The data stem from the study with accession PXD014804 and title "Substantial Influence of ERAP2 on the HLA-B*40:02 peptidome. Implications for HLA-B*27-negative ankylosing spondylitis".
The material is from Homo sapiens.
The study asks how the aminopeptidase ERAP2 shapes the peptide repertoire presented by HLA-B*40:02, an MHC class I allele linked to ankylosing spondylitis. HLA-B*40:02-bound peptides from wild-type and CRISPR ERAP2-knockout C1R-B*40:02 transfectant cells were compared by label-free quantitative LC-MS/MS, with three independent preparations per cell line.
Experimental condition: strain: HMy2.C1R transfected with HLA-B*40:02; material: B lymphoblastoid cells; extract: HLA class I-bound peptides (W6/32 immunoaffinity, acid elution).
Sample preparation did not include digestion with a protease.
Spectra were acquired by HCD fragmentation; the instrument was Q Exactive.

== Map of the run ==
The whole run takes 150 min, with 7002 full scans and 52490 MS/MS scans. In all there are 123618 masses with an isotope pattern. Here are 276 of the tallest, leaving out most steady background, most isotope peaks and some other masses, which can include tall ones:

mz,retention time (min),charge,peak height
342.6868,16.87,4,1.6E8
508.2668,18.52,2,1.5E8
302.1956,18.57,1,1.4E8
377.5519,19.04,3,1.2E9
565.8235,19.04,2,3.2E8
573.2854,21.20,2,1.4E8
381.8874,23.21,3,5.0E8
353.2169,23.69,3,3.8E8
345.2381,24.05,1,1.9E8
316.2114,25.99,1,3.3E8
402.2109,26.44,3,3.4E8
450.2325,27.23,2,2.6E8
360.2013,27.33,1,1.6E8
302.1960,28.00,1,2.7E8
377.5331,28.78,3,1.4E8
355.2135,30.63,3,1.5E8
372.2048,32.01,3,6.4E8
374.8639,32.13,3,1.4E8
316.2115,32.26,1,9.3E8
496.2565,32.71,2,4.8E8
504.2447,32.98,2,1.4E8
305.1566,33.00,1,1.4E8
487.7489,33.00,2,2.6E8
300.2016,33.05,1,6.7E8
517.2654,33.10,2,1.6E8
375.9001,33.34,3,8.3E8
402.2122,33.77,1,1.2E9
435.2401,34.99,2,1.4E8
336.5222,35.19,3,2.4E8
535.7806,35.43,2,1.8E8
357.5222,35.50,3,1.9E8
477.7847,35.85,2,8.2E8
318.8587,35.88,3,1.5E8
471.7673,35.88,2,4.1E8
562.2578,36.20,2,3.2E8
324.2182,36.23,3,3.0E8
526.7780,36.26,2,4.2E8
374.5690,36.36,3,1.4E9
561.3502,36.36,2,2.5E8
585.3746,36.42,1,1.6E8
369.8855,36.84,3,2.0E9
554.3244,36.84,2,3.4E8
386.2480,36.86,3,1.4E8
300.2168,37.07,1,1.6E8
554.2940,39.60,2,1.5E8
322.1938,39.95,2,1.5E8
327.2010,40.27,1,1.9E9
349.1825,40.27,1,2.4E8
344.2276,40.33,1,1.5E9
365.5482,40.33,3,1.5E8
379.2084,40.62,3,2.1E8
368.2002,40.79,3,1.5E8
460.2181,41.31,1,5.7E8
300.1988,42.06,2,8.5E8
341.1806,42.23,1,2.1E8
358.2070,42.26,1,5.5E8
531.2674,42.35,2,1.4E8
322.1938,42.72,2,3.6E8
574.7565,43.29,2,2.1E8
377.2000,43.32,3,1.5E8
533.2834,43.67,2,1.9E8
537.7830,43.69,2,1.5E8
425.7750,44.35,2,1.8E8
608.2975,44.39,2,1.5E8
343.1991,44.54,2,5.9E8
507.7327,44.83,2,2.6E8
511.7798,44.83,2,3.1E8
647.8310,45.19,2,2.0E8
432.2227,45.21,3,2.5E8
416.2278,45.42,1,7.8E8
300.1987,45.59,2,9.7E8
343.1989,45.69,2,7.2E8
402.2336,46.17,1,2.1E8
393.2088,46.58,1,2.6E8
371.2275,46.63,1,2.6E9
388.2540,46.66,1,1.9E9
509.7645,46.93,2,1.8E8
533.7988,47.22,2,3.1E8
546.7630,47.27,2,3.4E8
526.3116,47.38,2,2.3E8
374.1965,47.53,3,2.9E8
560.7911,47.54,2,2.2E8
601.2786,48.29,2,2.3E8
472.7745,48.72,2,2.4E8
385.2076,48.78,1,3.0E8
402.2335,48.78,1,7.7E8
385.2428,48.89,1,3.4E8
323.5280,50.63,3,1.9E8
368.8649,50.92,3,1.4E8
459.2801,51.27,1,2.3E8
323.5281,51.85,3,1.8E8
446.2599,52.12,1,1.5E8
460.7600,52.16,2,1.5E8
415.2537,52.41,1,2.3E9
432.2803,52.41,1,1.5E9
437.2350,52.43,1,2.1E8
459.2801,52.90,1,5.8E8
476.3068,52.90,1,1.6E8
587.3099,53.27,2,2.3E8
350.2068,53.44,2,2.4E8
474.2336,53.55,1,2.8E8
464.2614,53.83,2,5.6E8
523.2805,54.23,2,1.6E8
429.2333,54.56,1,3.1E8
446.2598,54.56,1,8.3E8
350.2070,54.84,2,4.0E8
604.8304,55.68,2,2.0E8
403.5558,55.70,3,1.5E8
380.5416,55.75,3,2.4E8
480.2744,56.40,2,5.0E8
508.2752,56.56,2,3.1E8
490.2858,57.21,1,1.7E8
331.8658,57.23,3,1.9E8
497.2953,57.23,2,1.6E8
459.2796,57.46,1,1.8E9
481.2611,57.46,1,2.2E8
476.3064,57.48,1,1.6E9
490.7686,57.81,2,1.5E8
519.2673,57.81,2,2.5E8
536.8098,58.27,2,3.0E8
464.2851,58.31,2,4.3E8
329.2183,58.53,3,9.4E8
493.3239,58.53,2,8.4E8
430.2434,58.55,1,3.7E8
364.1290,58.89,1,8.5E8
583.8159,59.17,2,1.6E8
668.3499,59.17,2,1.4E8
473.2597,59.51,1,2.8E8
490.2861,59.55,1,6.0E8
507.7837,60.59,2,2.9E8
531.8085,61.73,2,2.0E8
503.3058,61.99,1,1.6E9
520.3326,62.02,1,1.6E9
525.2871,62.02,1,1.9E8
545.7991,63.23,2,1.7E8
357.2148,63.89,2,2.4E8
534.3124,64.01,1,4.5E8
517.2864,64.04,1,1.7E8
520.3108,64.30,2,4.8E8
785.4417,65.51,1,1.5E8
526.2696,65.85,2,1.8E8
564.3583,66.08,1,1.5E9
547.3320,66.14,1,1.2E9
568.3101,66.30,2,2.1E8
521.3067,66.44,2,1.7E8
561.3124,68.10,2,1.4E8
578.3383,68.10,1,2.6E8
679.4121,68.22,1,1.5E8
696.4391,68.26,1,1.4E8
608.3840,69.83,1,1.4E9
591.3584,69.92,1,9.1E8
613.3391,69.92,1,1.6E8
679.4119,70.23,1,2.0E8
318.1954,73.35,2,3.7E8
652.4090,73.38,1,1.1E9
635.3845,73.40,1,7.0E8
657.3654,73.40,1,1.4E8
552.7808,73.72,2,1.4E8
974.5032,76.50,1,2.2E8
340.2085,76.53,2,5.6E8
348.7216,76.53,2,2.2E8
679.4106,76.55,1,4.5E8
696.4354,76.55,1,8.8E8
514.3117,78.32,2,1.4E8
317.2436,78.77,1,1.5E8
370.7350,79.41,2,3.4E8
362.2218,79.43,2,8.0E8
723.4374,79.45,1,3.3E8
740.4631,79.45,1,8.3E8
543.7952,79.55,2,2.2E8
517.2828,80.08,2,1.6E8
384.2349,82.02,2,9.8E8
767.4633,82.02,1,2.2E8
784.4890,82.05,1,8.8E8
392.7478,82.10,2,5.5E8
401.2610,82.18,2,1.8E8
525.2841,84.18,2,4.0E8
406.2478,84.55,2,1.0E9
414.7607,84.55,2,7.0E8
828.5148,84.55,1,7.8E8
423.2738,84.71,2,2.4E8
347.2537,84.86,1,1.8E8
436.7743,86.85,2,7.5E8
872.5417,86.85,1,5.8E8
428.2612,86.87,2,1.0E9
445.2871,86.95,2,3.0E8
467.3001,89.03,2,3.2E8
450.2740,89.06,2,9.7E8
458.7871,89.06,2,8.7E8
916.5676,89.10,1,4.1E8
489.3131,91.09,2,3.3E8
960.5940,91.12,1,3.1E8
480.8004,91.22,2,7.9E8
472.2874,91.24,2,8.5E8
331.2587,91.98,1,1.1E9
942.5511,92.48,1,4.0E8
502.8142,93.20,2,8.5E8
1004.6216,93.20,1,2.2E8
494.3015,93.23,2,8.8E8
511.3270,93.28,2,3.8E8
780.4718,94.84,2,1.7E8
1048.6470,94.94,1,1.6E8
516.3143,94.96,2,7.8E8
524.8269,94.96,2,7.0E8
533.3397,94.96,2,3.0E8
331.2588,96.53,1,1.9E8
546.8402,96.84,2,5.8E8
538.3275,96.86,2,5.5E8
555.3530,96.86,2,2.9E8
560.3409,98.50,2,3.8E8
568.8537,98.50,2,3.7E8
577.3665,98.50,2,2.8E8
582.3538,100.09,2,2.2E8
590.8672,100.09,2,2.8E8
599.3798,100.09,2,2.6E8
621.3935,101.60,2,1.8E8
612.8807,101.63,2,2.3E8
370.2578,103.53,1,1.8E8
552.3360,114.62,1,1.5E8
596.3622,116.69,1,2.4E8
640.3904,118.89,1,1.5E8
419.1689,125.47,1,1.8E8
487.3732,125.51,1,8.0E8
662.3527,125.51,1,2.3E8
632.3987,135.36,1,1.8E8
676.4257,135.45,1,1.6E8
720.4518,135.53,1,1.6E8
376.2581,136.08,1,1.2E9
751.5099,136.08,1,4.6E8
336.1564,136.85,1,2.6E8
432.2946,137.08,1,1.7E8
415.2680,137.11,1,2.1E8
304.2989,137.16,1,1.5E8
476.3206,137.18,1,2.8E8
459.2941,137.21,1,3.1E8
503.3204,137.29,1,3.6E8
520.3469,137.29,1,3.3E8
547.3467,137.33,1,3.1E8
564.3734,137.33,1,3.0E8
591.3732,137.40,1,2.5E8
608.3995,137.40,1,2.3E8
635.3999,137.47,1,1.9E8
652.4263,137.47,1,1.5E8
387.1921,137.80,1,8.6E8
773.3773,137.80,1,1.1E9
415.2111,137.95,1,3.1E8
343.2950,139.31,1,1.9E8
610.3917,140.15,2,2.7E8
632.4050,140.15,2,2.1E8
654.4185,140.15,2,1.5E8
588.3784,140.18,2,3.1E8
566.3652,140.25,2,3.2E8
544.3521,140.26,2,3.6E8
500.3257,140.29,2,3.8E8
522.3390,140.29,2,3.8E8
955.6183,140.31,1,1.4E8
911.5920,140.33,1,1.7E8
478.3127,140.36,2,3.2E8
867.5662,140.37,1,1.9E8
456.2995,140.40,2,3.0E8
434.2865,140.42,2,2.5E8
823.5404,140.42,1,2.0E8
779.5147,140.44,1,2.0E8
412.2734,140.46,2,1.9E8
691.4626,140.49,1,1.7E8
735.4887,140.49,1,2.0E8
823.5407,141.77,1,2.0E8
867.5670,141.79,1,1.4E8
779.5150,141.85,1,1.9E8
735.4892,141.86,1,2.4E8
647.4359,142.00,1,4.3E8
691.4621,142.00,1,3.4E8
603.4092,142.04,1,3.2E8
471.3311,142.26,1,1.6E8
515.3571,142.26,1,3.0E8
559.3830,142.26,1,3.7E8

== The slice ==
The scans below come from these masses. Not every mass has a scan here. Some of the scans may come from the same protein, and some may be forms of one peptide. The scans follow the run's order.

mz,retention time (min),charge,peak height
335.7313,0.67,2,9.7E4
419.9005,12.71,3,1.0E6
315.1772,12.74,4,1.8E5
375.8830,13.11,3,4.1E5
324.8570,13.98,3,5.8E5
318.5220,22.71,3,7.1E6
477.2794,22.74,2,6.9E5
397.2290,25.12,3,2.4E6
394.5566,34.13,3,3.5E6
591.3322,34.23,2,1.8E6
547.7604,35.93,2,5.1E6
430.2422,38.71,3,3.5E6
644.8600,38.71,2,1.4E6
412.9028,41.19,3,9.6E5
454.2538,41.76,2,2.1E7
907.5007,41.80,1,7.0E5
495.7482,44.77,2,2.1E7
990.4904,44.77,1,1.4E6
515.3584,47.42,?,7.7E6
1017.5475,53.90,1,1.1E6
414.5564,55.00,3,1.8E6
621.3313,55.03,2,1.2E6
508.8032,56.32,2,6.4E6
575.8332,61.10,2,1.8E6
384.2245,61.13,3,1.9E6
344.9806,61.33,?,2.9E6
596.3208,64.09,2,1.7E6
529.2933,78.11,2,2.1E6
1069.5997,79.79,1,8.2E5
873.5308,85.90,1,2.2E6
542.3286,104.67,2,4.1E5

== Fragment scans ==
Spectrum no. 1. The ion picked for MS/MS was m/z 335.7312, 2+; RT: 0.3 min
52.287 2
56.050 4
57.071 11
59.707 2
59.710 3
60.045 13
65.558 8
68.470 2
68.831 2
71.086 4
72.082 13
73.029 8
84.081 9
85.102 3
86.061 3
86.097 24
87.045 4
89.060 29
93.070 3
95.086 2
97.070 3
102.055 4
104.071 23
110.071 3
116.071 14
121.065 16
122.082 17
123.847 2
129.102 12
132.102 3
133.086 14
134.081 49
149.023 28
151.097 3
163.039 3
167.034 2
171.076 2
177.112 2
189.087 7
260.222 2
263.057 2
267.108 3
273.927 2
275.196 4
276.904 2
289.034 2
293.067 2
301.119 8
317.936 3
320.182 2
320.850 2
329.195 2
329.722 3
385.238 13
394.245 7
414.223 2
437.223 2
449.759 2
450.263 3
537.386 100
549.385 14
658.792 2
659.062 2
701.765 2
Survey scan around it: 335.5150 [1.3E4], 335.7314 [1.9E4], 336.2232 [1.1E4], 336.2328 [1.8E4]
Candidate: no reliable match

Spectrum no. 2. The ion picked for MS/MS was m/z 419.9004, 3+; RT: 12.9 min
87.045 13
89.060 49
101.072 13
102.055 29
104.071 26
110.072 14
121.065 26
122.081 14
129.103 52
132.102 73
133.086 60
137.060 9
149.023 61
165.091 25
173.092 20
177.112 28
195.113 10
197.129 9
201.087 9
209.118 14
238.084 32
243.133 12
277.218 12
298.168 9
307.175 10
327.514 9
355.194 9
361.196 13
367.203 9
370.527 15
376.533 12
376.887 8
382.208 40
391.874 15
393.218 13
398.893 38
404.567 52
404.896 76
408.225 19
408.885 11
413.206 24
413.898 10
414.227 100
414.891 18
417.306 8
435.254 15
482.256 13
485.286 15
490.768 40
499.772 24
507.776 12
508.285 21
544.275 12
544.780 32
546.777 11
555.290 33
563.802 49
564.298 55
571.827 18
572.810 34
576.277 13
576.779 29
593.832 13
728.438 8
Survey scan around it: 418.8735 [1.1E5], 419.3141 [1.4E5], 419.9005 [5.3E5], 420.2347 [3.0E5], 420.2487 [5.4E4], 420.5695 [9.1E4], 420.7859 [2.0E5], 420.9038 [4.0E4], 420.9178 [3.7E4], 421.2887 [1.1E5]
Candidate: AERKQQKEQL, probability 99%
Fragment ions: 132.102 -> y1; 593.832 -> y9 2+; 201.087 -> b2; 485.286 -> b4; 307.175 -> b5 2+; 435.254 -> b7 2+; 499.772 -> b8 2+; 563.802 -> b9 2+; 243.133 -> y2-NH3; 298.168 -> b5-H2O 2+; 490.768 -> b8-H2O 2+; 555.290 -> b9-NH3 2+; 173.092 -> a2; 413.898 -> parent-H2O 3+; 414.227 -> parent-NH3 3+; 101.072 -> imm Q; 102.055 -> imm E

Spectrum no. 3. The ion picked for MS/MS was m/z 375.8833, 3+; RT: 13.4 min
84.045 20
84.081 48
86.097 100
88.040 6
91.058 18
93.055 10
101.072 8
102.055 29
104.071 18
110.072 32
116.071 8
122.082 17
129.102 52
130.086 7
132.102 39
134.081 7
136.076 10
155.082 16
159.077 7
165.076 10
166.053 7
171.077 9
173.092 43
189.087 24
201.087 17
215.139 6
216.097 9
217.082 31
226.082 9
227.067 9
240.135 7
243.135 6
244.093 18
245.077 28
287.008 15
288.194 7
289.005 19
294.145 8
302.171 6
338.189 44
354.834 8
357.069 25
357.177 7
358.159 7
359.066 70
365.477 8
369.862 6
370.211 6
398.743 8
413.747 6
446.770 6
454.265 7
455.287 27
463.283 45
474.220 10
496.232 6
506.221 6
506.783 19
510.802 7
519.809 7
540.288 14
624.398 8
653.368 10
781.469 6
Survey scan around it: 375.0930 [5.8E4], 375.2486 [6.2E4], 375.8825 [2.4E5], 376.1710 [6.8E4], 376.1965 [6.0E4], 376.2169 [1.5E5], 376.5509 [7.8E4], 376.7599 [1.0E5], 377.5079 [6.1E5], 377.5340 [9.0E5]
Candidate: SEKKIHRDI, probability 99%
Fragment ions: 132.102 -> y1; 540.288 -> y4; 653.368 -> y5; 781.469 -> y6; 455.287 -> y7 2+; 519.809 -> y8 2+; 217.082 -> b2; 173.092 -> b3 2+; 446.770 -> y7-NH3 2+; 510.802 -> y8-H2O 2+; 189.087 -> a2; 370.211 -> parent-NH3 3+; 84.045 -> imm E-H2O; 84.081 -> imm K-NH3; 86.097 -> imm L/I; 88.040 -> imm D; 102.055 -> imm E; 110.072 -> imm H

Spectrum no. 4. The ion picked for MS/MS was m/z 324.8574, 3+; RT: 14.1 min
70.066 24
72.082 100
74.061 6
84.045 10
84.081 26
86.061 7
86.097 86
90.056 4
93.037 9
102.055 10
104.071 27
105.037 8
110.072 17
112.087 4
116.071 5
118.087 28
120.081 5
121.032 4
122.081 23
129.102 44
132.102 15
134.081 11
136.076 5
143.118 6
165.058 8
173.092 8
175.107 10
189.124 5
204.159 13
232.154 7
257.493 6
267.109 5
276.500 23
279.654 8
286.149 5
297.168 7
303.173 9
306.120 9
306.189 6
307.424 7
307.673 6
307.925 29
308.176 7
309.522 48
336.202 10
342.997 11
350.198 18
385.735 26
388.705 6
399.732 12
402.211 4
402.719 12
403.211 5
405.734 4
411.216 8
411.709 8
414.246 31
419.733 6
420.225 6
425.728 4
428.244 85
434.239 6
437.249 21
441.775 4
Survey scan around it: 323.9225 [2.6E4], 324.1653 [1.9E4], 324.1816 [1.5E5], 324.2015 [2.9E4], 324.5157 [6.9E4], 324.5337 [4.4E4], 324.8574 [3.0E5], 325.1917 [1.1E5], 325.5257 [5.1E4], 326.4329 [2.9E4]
Candidate: REKREVGV, probability 99%
Fragment ions: 118.087 -> y1; 175.107 -> y2; 286.149 -> b2; 414.246 -> b3; 350.198 -> b5 2+; 399.732 -> b6 2+; 428.244 -> b7 2+; 419.733 -> b7-NH3 2+; 72.082 -> imm V; 84.045 -> imm E-H2O; 84.081 -> imm K-NH3; 102.055 -> imm E; 112.087 -> imm R-NH3

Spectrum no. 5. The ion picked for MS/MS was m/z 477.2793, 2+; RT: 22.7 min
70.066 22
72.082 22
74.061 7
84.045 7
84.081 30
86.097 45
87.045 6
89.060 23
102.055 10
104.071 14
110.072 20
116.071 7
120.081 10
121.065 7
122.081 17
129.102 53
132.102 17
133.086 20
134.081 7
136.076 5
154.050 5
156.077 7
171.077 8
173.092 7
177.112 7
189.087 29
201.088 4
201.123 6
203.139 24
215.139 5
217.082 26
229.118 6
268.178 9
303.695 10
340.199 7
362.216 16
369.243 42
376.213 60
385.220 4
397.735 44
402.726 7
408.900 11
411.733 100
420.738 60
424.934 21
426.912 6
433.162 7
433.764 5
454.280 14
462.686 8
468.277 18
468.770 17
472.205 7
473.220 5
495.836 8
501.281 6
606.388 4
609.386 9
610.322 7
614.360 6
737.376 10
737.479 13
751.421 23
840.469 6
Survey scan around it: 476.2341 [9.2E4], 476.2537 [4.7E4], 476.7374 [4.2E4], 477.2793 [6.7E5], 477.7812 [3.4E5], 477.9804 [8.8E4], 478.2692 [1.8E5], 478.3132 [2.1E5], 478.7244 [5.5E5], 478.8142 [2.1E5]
Candidate: SEKRLHAL, probability 99%
Fragment ions: 132.102 -> y1; 203.139 -> y2; 340.199 -> y3; 609.386 -> y5; 737.479 -> y6; 369.243 -> y6 2+; 433.764 -> y7 2+; 217.082 -> b2; 501.281 -> b4; 614.360 -> b5; 751.421 -> b6; 376.213 -> b6 2+; 411.733 -> b7 2+; 402.726 -> b7-H2O 2+; 189.087 -> a2; 468.277 -> parent-H2O 2+; 468.770 -> parent-NH3 2+; 84.045 -> imm E-H2O; 84.081 -> imm K-NH3; 86.097 -> imm L/I; 102.055 -> imm E; 110.072 -> imm H

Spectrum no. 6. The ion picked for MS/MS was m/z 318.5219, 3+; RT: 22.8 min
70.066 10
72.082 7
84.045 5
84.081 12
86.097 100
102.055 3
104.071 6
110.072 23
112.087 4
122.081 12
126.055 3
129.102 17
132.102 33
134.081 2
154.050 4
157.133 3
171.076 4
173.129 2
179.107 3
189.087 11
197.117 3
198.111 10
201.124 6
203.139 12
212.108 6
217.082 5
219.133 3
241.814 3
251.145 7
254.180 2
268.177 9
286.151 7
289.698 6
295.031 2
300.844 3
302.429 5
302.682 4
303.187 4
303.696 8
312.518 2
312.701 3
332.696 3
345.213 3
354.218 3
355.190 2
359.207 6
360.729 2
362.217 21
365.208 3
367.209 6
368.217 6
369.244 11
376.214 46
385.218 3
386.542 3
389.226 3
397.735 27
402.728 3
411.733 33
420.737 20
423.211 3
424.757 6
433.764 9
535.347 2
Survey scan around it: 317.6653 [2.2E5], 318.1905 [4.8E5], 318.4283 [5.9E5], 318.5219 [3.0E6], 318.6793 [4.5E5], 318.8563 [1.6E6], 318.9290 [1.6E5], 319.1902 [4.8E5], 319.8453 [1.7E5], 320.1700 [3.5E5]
The same neutral mass as scan 5, at another charge and at about the same time. Recurring here: scan 5's b2, b6 2+, b7 2+, y1, y2, y6 2+ and y7 2+.
Candidate: SEKRLHAL, probability 98%
Fragment ions: 132.102 -> y1; 203.139 -> y2; 369.244 -> y6 2+; 433.764 -> y7 2+; 217.082 -> b2; 251.145 -> b4 2+; 376.214 -> b6 2+; 411.733 -> b7 2+; 360.729 -> y6-NH3 2+; 424.757 -> y7-H2O 2+; 367.209 -> b6-H2O 2+; 402.728 -> b7-H2O 2+; 189.087 -> a2; 312.518 -> parent-H2O 3+; 535.347 -> internal KRLH; 84.045 -> imm E-H2O; 84.081 -> imm K-NH3; 86.097 -> imm L/I; 102.055 -> imm E; 110.072 -> imm H; 112.087 -> imm R-NH3

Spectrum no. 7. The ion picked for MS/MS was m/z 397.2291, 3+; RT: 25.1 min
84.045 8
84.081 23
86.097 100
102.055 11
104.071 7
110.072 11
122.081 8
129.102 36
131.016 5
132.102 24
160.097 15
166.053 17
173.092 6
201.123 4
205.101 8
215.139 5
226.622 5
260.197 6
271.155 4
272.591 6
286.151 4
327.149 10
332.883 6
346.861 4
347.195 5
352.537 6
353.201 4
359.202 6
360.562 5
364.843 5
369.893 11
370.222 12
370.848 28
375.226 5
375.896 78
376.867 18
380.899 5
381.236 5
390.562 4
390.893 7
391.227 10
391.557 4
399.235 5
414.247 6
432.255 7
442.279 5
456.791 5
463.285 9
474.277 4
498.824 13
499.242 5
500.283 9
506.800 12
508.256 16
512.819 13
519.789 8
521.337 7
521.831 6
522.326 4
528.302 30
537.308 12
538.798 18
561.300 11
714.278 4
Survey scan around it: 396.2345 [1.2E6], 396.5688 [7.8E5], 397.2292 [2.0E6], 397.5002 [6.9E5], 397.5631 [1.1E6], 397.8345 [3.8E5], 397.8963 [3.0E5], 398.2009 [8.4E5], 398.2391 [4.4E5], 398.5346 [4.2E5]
Candidate: LERKLREVM(+15.99), probability 99%
Fragment ions: 166.053 -> y1; 474.277 -> y7 2+; 538.798 -> y8 2+; 399.235 -> b3; 463.285 -> b7 2+; 512.819 -> b8 2+; 201.123 -> y2-CH4SO; 442.279 -> y7-CH4SO 2+; 506.800 -> y8-CH4SO 2+; 215.139 -> a2; 375.896 -> parent-CH4SO 3+; 391.227 -> parent-H2O 3+; 391.557 -> parent-NH3 3+; 414.247 -> internal ERK; 84.045 -> imm E-H2O; 84.081 -> imm K-NH3; 86.097 -> imm L/I; 102.055 -> imm E

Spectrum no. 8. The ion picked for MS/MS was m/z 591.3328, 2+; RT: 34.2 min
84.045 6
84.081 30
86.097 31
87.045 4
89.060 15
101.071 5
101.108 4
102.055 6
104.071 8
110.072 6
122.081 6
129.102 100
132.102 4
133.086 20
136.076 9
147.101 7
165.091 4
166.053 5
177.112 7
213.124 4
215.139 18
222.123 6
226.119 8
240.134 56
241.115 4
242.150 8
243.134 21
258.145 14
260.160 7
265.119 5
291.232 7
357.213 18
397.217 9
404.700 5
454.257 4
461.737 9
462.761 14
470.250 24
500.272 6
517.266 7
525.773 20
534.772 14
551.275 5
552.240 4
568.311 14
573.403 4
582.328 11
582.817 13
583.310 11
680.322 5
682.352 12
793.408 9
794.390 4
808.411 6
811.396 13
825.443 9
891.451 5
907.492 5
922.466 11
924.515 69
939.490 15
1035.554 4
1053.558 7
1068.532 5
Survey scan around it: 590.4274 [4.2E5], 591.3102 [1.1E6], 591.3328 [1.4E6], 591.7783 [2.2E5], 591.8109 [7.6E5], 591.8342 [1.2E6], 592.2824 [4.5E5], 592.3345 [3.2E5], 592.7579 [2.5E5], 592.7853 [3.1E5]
Candidate: KEPEKVNPQI, probability 95%
Fragment ions: 132.102 -> y1; 260.160 -> y2; 357.213 -> y3; 924.515 -> y8; 462.761 -> y8 2+; 1053.558 -> y9; 258.145 -> b2; 825.443 -> b7; 242.150 -> y2-H2O; 243.134 -> y2-NH3; 907.492 -> y8-NH3; 1035.554 -> y9-H2O; 240.134 -> b2-H2O; 241.115 -> b2-NH3; 517.266 -> b9-NH3 2+; 101.108 -> a1; 582.328 -> parent-H2O 2+; 582.817 -> parent-NH3 2+; 226.119 -> internal PQ; 568.311 -> internal PEKVN; 84.045 -> imm E-H2O; 84.081 -> imm K-NH3; 86.097 -> imm L/I; 101.071 -> imm Q; 102.055 -> imm E
Probable second peptide in the scan: IEKEGVEHQL [z=2] - 397.217 -> y3; 500.272 -> b4; 682.352 -> y6; 811.396 -> y7; 922.466 -> b8; 939.490 -> y8; 1068.532 -> y9

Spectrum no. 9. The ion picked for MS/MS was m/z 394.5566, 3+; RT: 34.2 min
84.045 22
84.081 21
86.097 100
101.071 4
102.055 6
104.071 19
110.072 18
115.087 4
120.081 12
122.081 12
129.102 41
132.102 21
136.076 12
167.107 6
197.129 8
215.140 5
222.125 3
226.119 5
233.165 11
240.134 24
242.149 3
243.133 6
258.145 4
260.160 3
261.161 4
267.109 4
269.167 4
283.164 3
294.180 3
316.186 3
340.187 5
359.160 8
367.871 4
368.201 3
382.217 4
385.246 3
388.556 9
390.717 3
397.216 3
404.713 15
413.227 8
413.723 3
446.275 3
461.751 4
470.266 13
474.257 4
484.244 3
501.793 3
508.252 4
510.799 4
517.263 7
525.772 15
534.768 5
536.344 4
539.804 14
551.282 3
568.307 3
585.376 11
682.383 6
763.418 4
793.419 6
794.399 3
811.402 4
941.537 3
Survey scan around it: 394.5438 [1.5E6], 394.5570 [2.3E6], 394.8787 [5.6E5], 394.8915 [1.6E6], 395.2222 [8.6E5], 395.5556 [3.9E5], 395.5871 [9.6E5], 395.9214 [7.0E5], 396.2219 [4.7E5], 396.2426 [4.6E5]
The same neutral mass as scan 8, in a different charge state and at about the same time. Shared peaks include that scan's b2, y1 and y2.
Candidate: KEPEKVNPQI, probability 99%
Fragment ions: 132.102 -> y1; 260.160 -> y2; 258.145 -> b2; 484.244 -> b4; 413.227 -> b7 2+; 461.751 -> b8 2+; 242.149 -> y2-H2O; 243.133 -> y2-NH3; 340.187 -> y3-NH3; 240.134 -> b2-H2O; 404.713 -> b7-NH3 2+; 388.556 -> parent-H2O 3+; 568.307 -> internal PEKVN; 84.045 -> imm E-H2O; 84.081 -> imm K-NH3; 86.097 -> imm L/I; 101.071 -> imm Q; 102.055 -> imm E

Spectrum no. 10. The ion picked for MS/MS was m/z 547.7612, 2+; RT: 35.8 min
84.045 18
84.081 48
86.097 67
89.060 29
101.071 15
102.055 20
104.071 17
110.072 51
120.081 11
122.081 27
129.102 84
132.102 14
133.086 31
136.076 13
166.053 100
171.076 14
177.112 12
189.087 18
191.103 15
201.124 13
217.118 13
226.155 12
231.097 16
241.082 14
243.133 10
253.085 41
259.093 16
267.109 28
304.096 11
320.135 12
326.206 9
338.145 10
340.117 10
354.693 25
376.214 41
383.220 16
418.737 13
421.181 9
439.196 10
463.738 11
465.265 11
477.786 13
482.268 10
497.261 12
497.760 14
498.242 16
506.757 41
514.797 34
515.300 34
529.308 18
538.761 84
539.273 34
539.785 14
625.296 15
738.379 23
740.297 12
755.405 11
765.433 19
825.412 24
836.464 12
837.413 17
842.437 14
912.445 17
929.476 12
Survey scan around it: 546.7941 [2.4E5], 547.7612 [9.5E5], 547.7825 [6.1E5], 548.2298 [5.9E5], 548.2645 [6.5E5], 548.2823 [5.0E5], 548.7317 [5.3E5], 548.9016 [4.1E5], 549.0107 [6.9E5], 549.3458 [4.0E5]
Candidate: QELRDISSM(+15.99), probability 99%
Fragment ions: 166.053 -> y1; 253.085 -> y2; 340.117 -> y3; 837.413 -> y7; 755.405 -> b6; 842.437 -> b7; 929.476 -> b8; 189.087 -> y2-CH4SO; 241.082 -> b2-NH3; 625.296 -> b5-NH3; 738.379 -> b6-NH3; 825.412 -> b7-NH3; 912.445 -> b8-NH3; 101.071 -> a1; 538.761 -> parent-H2O 2+; 84.045 -> imm E-H2O; 86.097 -> imm L/I; 102.055 -> imm E

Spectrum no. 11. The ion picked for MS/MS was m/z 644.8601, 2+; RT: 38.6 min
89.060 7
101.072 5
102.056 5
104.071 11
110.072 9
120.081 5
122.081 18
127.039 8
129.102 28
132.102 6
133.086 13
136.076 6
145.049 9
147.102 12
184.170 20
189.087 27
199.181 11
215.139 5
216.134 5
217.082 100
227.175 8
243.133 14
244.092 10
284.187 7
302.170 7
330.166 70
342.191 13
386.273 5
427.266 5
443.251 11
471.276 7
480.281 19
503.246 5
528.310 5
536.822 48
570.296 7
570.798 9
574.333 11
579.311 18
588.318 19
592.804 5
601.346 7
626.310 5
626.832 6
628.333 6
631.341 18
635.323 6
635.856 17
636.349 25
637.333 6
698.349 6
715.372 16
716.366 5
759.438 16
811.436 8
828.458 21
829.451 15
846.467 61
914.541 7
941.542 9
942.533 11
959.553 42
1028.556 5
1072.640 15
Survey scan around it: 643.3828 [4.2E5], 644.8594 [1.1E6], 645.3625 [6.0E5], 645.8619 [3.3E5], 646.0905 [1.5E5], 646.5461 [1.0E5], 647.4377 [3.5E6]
Candidate: SEILSKKQNEL, probability 99%
Fragment ions: 132.102 -> y1; 503.246 -> y4; 631.341 -> y5; 759.438 -> y6; 846.467 -> y7; 959.553 -> y8; 480.281 -> y8 2+; 1072.640 -> y9; 536.822 -> y9 2+; 601.346 -> y10 2+; 217.082 -> b2; 330.166 -> b3; 443.251 -> b4; 579.311 -> b10 2+; 243.133 -> y2-H2O; 828.458 -> y7-H2O; 941.542 -> y8-H2O; 942.533 -> y8-NH3; 471.276 -> y8-H2O 2+; 528.310 -> y9-NH3 2+; 570.798 -> b10-NH3 2+; 189.087 -> a2; 302.170 -> a3; 635.856 -> parent-H2O 2+; 636.349 -> parent-NH3 2+; 199.181 -> internal IL-CO; 216.134 -> internal SK; 227.175 -> internal IL; 244.092 -> internal NE; 101.072 -> imm Q; 102.056 -> imm E

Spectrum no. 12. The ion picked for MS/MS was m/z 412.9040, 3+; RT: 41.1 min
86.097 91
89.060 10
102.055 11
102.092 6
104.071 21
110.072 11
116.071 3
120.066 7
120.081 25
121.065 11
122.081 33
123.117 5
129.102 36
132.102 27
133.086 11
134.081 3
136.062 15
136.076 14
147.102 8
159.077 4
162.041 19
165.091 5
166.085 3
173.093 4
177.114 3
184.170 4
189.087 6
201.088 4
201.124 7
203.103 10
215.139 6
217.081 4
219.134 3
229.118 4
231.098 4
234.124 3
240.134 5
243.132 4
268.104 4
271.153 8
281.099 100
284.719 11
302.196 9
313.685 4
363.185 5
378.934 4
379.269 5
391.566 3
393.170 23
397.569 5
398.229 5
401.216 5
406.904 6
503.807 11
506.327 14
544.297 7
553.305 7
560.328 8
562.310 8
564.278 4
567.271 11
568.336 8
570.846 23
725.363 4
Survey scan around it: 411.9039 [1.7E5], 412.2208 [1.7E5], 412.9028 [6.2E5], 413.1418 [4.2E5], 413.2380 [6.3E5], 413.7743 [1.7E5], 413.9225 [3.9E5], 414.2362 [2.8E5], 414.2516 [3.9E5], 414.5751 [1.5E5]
Candidate: TEKRFLKDSL, probability 75%
Fragment ions: 132.102 -> y1; 219.134 -> y2; 503.807 -> y8 2+; 231.098 -> b2; 553.305 -> b9 2+; 201.124 -> y2-H2O; 544.297 -> b9-H2O 2+; 203.103 -> a2; 406.904 -> parent-H2O 3+; 86.097 -> imm L/I; 102.055 -> imm E; 120.081 -> imm F

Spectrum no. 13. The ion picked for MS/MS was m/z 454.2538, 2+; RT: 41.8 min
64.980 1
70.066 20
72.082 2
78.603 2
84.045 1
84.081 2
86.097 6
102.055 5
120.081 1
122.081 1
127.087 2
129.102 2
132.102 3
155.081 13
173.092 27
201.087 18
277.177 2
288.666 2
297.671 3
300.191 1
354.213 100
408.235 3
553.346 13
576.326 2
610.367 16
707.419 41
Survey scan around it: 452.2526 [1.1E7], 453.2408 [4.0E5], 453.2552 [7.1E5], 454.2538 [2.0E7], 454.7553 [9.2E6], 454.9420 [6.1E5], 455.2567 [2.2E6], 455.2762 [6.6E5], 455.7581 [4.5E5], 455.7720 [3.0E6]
Candidate: AEPGPRPAL, probability 99%
Fragment ions: 132.102 -> y1; 300.191 -> y3; 553.346 -> y5; 277.177 -> y5 2+; 610.367 -> y6; 707.419 -> y7; 354.213 -> y7 2+; 201.087 -> b2; 173.092 -> a2; 127.087 -> internal PG-CO; 155.081 -> internal PG; 408.235 -> internal PGPR; 576.326 -> internal PGPRPA; 70.066 -> imm P; 84.045 -> imm E-H2O; 86.097 -> imm L/I; 102.055 -> imm E

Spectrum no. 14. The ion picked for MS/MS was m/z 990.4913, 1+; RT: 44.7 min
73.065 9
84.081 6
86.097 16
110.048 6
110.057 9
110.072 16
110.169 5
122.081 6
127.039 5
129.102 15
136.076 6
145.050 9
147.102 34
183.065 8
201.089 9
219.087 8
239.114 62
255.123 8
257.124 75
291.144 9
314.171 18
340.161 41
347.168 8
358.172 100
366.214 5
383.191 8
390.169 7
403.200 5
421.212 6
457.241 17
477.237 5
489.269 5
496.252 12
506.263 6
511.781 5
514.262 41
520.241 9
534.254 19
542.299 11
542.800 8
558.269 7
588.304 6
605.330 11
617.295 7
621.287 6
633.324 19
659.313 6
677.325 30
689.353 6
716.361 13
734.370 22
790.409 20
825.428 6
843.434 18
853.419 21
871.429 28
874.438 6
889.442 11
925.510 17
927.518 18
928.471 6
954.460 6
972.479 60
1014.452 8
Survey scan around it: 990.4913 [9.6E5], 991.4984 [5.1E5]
Candidate: AEIYGVTHT, probability 99%
Fragment ions: 257.124 -> y2; 358.172 -> y3; 457.241 -> y4; 514.262 -> y5; 677.325 -> y6; 790.409 -> y7; 201.089 -> b2; 314.171 -> b3; 477.237 -> b4; 534.254 -> b5; 633.324 -> b6; 734.370 -> b7; 871.429 -> b8; 239.114 -> y2-H2O; 340.161 -> y3-H2O; 496.252 -> y5-H2O; 659.313 -> y6-H2O; 716.361 -> b7-H2O; 853.419 -> b8-H2O; 506.263 -> a5; 605.330 -> a6; 843.434 -> a8; 972.479 -> parent-H2O; 86.097 -> imm L/I; 110.072 -> imm H; 136.076 -> imm Y

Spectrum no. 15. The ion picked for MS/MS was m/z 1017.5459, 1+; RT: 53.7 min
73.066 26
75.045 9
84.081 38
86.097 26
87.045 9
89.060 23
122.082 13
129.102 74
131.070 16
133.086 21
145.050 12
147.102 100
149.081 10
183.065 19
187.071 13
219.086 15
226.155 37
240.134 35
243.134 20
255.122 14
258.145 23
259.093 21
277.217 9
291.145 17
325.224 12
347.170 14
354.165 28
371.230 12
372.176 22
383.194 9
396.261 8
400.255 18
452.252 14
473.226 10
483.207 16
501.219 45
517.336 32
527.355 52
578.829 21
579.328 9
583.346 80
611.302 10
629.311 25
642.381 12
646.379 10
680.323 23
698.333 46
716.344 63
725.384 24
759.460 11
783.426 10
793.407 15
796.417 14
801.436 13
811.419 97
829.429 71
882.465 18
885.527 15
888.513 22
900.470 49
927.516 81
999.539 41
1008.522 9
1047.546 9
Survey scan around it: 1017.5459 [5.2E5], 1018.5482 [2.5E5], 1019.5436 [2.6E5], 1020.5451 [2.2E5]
Candidate: EELEKSIAV, probability 99%
Fragment ions: 517.336 -> y5; 646.379 -> y6; 759.460 -> y7; 888.513 -> y8; 259.093 -> b2; 372.176 -> b3; 501.219 -> b4; 629.311 -> b5; 716.344 -> b6; 829.429 -> b7; 900.470 -> b8; 371.230 -> y4-H2O; 483.207 -> b4-H2O; 611.302 -> b5-H2O; 698.333 -> b6-H2O; 811.419 -> b7-H2O; 882.465 -> b8-H2O; 473.226 -> a4; 801.436 -> a7; 999.539 -> parent-H2O; 400.255 -> internal KSIA; 84.081 -> imm K-NH3; 86.097 -> imm L/I

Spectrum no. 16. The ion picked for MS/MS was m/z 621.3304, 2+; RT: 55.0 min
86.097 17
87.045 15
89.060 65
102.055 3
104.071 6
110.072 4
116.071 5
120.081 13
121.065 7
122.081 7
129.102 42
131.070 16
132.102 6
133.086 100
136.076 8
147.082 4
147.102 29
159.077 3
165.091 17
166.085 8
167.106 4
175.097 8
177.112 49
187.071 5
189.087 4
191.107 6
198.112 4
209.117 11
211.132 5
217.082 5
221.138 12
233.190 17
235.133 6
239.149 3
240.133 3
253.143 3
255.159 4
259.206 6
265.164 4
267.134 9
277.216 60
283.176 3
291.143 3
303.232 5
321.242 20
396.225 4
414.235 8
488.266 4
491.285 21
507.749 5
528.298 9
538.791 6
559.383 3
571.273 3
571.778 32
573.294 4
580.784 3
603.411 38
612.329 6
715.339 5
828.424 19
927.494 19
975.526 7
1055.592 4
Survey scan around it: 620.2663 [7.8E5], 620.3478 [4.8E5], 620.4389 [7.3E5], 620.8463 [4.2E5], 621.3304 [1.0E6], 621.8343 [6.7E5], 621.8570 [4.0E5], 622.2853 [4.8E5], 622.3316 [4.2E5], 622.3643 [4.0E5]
Candidate: GEKVLRYETF, probability 99%
Fragment ions: 166.085 -> y1; 267.134 -> y2; 715.339 -> y5; 828.424 -> y6; 927.494 -> y7; 1055.592 -> y8; 528.298 -> y8 2+; 187.071 -> b2; 414.235 -> b4; 975.526 -> b8; 488.266 -> b8 2+; 538.791 -> b9 2+; 396.225 -> b4-H2O; 255.159 -> b5-H2O 2+; 159.077 -> a2; 612.329 -> parent-H2O 2+; 86.097 -> imm L/I; 102.055 -> imm E; 120.081 -> imm F; 136.076 -> imm Y

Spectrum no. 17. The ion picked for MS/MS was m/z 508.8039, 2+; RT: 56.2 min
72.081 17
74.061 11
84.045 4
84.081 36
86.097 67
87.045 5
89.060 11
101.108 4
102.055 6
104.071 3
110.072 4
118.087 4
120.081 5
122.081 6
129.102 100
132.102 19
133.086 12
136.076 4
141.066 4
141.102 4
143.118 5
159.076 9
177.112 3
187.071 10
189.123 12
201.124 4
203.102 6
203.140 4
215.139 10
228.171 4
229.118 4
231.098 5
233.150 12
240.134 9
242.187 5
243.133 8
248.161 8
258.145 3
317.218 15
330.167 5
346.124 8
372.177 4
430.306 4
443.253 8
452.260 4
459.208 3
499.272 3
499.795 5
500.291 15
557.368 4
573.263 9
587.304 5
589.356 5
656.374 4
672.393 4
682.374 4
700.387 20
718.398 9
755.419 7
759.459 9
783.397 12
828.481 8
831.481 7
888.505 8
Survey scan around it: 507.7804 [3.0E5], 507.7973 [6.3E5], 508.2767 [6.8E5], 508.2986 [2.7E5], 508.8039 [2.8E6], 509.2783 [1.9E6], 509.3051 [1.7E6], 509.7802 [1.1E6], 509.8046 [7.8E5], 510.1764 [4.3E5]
Candidate: KESELLKGL, probability 99%
Fragment ions: 132.102 -> y1; 189.123 -> y2; 317.218 -> y3; 430.306 -> y4; 759.459 -> y7; 888.505 -> y8; 258.145 -> b2; 587.304 -> b5; 700.387 -> b6; 828.481 -> b7; 443.253 -> b8 2+; 240.134 -> b2-H2O; 682.374 -> b6-H2O; 101.108 -> a1; 672.393 -> a6; 499.795 -> parent-H2O 2+; 500.291 -> parent-NH3 2+; 330.167 -> internal SEL; 346.124 -> internal ESE; 459.208 -> internal ESEL; 84.045 -> imm E-H2O; 84.081 -> imm K-NH3; 86.097 -> imm L/I; 102.055 -> imm E

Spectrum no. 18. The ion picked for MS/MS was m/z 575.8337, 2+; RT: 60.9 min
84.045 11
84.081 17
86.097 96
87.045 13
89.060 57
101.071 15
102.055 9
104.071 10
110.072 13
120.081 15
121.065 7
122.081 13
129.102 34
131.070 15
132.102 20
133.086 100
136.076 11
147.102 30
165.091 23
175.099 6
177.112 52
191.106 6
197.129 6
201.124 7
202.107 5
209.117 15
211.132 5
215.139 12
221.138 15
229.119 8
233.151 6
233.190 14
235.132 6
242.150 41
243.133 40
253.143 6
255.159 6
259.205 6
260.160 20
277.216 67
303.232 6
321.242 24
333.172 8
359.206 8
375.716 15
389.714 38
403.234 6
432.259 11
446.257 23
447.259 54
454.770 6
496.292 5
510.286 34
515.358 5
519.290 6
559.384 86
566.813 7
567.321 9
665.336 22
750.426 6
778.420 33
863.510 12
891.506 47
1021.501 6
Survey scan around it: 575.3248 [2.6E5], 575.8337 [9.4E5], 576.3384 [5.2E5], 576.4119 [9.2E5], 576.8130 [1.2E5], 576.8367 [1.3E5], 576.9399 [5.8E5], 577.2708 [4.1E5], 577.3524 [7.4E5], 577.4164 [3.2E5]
Candidate: IEREHLIQL, probability 99%
Fragment ions: 132.102 -> y1; 260.160 -> y2; 454.770 -> y7 2+; 519.290 -> y8 2+; 243.133 -> b2; 665.336 -> b5; 333.172 -> b5 2+; 778.420 -> b6; 389.714 -> b6 2+; 891.506 -> b7; 446.257 -> b7 2+; 510.286 -> b8 2+; 242.150 -> y2-H2O; 215.139 -> a2; 750.426 -> a6; 863.510 -> a7; 567.321 -> parent-NH3 2+; 84.045 -> imm E-H2O; 86.097 -> imm L/I; 101.071 -> imm Q; 102.055 -> imm E; 110.072 -> imm H

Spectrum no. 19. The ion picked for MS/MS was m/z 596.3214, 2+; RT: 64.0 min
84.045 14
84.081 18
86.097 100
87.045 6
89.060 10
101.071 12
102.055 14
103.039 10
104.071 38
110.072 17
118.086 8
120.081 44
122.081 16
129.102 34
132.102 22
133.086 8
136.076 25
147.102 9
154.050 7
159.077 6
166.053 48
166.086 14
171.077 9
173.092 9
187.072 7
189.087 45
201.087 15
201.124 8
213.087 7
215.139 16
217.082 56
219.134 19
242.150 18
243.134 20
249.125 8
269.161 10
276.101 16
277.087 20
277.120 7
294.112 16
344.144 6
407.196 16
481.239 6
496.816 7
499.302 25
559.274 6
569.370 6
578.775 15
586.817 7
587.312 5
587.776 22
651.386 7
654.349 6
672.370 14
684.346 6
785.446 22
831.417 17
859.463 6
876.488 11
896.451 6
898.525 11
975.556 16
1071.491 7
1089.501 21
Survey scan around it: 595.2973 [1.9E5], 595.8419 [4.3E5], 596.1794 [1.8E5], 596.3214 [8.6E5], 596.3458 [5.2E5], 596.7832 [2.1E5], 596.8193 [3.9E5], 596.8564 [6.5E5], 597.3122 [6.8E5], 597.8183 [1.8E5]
Candidate: SEVDKIILQM(+15.99), probability 90%
Fragment ions: 166.053 -> y1; 294.112 -> y2; 407.196 -> y3; 876.488 -> y7; 975.556 -> y8; 217.082 -> b2; 559.274 -> b5; 785.446 -> b7; 898.525 -> b8; 276.101 -> y2-H2O; 277.087 -> y2-NH3; 859.463 -> y7-NH3; 654.349 -> b6-H2O; 189.087 -> a2; 587.312 -> parent-H2O 2+; 344.144 -> internal EVD; 84.045 -> imm E-H2O; 84.081 -> imm K-NH3; 86.097 -> imm L/I; 101.071 -> imm Q; 102.055 -> imm E

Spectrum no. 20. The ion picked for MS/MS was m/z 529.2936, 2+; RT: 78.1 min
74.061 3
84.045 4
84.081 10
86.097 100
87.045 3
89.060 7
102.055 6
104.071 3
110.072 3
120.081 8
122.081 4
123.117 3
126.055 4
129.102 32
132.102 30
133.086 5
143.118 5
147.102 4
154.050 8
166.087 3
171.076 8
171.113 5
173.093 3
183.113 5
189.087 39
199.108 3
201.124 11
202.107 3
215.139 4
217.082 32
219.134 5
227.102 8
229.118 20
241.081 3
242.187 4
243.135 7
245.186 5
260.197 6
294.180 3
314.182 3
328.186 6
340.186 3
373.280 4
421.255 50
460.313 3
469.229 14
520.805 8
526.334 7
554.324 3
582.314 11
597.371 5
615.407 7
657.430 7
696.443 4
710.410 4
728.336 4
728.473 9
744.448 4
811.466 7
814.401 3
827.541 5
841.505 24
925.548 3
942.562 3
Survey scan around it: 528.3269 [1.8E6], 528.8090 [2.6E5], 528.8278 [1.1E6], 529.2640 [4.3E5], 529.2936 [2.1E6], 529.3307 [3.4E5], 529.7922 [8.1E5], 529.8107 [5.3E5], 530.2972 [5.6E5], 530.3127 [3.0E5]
Candidate: SEPEIEIKL, probability 99%
Fragment ions: 132.102 -> y1; 260.197 -> y2; 373.280 -> y3; 615.407 -> y5; 744.448 -> y6; 841.505 -> y7; 421.255 -> y7 2+; 217.082 -> b2; 242.187 -> y2-H2O; 189.087 -> a2; 199.108 -> internal EP-CO; 215.139 -> internal EI-CO; 227.102 -> internal EP; 243.135 -> internal EI; 340.186 -> internal PEI; 469.229 -> internal EPEI; 582.314 -> internal PEIEI; 710.410 -> internal PEIEIK; 84.045 -> imm E-H2O; 84.081 -> imm K-NH3; 86.097 -> imm L/I; 102.055 -> imm E

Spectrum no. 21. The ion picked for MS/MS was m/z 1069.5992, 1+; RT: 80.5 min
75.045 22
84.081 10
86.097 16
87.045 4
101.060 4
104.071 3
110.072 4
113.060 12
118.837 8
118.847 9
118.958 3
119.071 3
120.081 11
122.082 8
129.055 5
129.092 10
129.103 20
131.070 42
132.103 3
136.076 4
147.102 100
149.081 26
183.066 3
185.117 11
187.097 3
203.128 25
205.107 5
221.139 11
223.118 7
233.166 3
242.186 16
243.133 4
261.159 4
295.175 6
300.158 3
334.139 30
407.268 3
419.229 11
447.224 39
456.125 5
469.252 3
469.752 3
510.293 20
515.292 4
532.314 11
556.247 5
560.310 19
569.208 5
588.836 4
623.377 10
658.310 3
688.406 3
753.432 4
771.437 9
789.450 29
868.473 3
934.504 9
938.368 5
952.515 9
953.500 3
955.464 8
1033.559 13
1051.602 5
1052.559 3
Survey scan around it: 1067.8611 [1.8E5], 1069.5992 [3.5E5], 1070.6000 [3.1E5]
Candidate: GEFILKTYV, probability 90%
Fragment ions: 510.293 -> y4; 623.377 -> y5; 334.139 -> b3; 447.224 -> b4; 560.310 -> b5; 688.406 -> b6; 789.450 -> b7; 952.515 -> b8; 771.437 -> b7-H2O; 934.504 -> b8-H2O; 419.229 -> a4; 532.314 -> a5; 1052.559 -> parent-NH3; 84.081 -> imm K-NH3; 86.097 -> imm L/I; 120.081 -> imm F; 136.076 -> imm Y

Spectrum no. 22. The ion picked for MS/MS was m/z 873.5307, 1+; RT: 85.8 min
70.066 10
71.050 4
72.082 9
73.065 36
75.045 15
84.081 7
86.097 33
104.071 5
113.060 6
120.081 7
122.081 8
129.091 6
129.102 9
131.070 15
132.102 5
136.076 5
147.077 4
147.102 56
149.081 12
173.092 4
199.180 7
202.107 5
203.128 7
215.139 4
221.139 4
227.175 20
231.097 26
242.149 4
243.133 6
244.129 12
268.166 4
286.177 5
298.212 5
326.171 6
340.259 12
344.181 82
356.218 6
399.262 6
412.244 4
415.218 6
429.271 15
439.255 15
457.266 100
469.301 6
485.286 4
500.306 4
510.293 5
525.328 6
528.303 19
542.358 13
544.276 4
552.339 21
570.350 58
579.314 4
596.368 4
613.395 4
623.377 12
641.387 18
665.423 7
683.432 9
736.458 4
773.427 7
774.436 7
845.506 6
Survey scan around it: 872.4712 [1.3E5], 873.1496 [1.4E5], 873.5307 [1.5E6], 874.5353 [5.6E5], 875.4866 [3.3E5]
Candidate: TEIIILAT, probability 90%
Fragment ions: 231.097 -> b2; 344.181 -> b3; 457.266 -> b4; 570.350 -> b5; 683.432 -> b6; 173.092 -> y2-H2O; 286.177 -> y3-H2O; 399.262 -> y4-H2O; 439.255 -> b4-H2O; 552.339 -> b5-H2O; 665.423 -> b6-H2O; 736.458 -> b7-H2O; 429.271 -> a4; 542.358 -> a5; 199.180 -> internal II-CO; 215.139 -> internal EI-CO; 227.175 -> internal II; 243.133 -> internal EI; 298.212 -> internal ILA; 340.259 -> internal III; 356.218 -> internal EII; 469.301 -> internal EIII; 86.097 -> imm L/I

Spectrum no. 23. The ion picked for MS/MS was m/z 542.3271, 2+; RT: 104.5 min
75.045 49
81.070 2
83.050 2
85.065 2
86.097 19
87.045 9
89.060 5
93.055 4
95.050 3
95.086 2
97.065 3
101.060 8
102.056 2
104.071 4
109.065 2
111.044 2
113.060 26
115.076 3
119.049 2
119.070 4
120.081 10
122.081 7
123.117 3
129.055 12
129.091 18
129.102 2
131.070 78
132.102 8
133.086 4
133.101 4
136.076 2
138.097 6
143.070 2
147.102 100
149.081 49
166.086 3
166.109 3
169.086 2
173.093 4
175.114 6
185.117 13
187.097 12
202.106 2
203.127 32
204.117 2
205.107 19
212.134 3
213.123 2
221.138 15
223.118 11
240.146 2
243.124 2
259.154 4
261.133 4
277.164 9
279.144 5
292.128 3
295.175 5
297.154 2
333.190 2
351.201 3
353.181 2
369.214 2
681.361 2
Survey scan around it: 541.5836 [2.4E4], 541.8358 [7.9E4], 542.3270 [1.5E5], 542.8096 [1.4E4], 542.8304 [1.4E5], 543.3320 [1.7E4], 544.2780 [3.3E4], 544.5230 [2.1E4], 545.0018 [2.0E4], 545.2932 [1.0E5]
Candidate: not identified

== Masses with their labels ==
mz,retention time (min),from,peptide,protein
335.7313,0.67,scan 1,unknown,-
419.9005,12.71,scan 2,AERKQQKEQL,UBE4A
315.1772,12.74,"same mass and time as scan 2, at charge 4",AERKQQKEQL,UBE4A
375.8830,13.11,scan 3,SEKKIHRDI,STK26 (or a close relative)
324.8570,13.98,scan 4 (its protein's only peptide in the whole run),REKREVGV,NSRP1 (rests on one peptide)
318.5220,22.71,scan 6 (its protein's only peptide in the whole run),SEKRLHAL,TMEM129 (rests on one peptide)
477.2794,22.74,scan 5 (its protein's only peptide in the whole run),SEKRLHAL,TMEM129 (rests on one peptide)
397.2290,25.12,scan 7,LERKLREVM(+15.99),FBXO28
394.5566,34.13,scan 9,KEPEKVNPQI,DNMT1
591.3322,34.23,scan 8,KEPEKVNPQI,DNMT1
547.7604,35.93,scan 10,QELRDISSM(+15.99),FBXO28
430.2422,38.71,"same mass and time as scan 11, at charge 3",SEILSKKQNEL,RAD50
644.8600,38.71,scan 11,SEILSKKQNEL,RAD50
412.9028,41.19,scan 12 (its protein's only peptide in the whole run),TEKRFLKDSL (uncertain),"ST6GAL1, if the peptide is right (rests on one peptide)"
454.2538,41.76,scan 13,AEPGPRPAL,TBC1D10A
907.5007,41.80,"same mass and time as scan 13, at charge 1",AEPGPRPAL,TBC1D10A
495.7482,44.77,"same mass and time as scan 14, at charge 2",AEIYGVTHT,XAB2
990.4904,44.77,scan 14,AEIYGVTHT,XAB2
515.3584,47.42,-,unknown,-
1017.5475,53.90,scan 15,EELEKSIAV,STK26
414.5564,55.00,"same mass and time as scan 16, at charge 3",GEKVLRYETF,UXT
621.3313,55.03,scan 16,GEKVLRYETF,UXT
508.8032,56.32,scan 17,KESELLKGL,RNF40
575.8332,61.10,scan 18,IEREHLIQL,TBC1D10A
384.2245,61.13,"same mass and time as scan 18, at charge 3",IEREHLIQL,TBC1D10A
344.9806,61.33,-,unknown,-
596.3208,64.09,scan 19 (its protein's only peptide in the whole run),SEVDKIILQM(+15.99),DGKA (rests on one peptide)
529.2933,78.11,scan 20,SEPEIEIKL,DNMT1
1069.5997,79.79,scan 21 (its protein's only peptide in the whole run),GEFILKTYV,SENP6 (rests on one peptide)
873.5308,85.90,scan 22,TEIIILAT,RPS3
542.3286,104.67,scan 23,unknown,-

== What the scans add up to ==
- Scans 3 and 15: 2 peptides of Serine/threonine-protein kinase 26 (STK26, Q9P289). These scans cover residues 137-145 and 379-387 of its 416 residues. 1 of the peptides could also come from a close relative.
- Scans 7 and 10: 2 peptides of F-box only protein 28 (FBXO28, Q9NVF7). These scans cover residues 198-206 and 320-328 of its 368 residues.
- Scans 8, 9 and 20: 2 peptides of DNA (cytosine-5)-methyltransferase 1 (DNMT1, P26358). These scans cover residues 302-311 and 1128-1136 of its 1616 residues.
- Scans 13 and 18: 2 peptides of TBC1 domain family member 10A (TBC1D10A, Q9BXI6). These scans cover residues 361-369 and 396-404 of its 508 residues.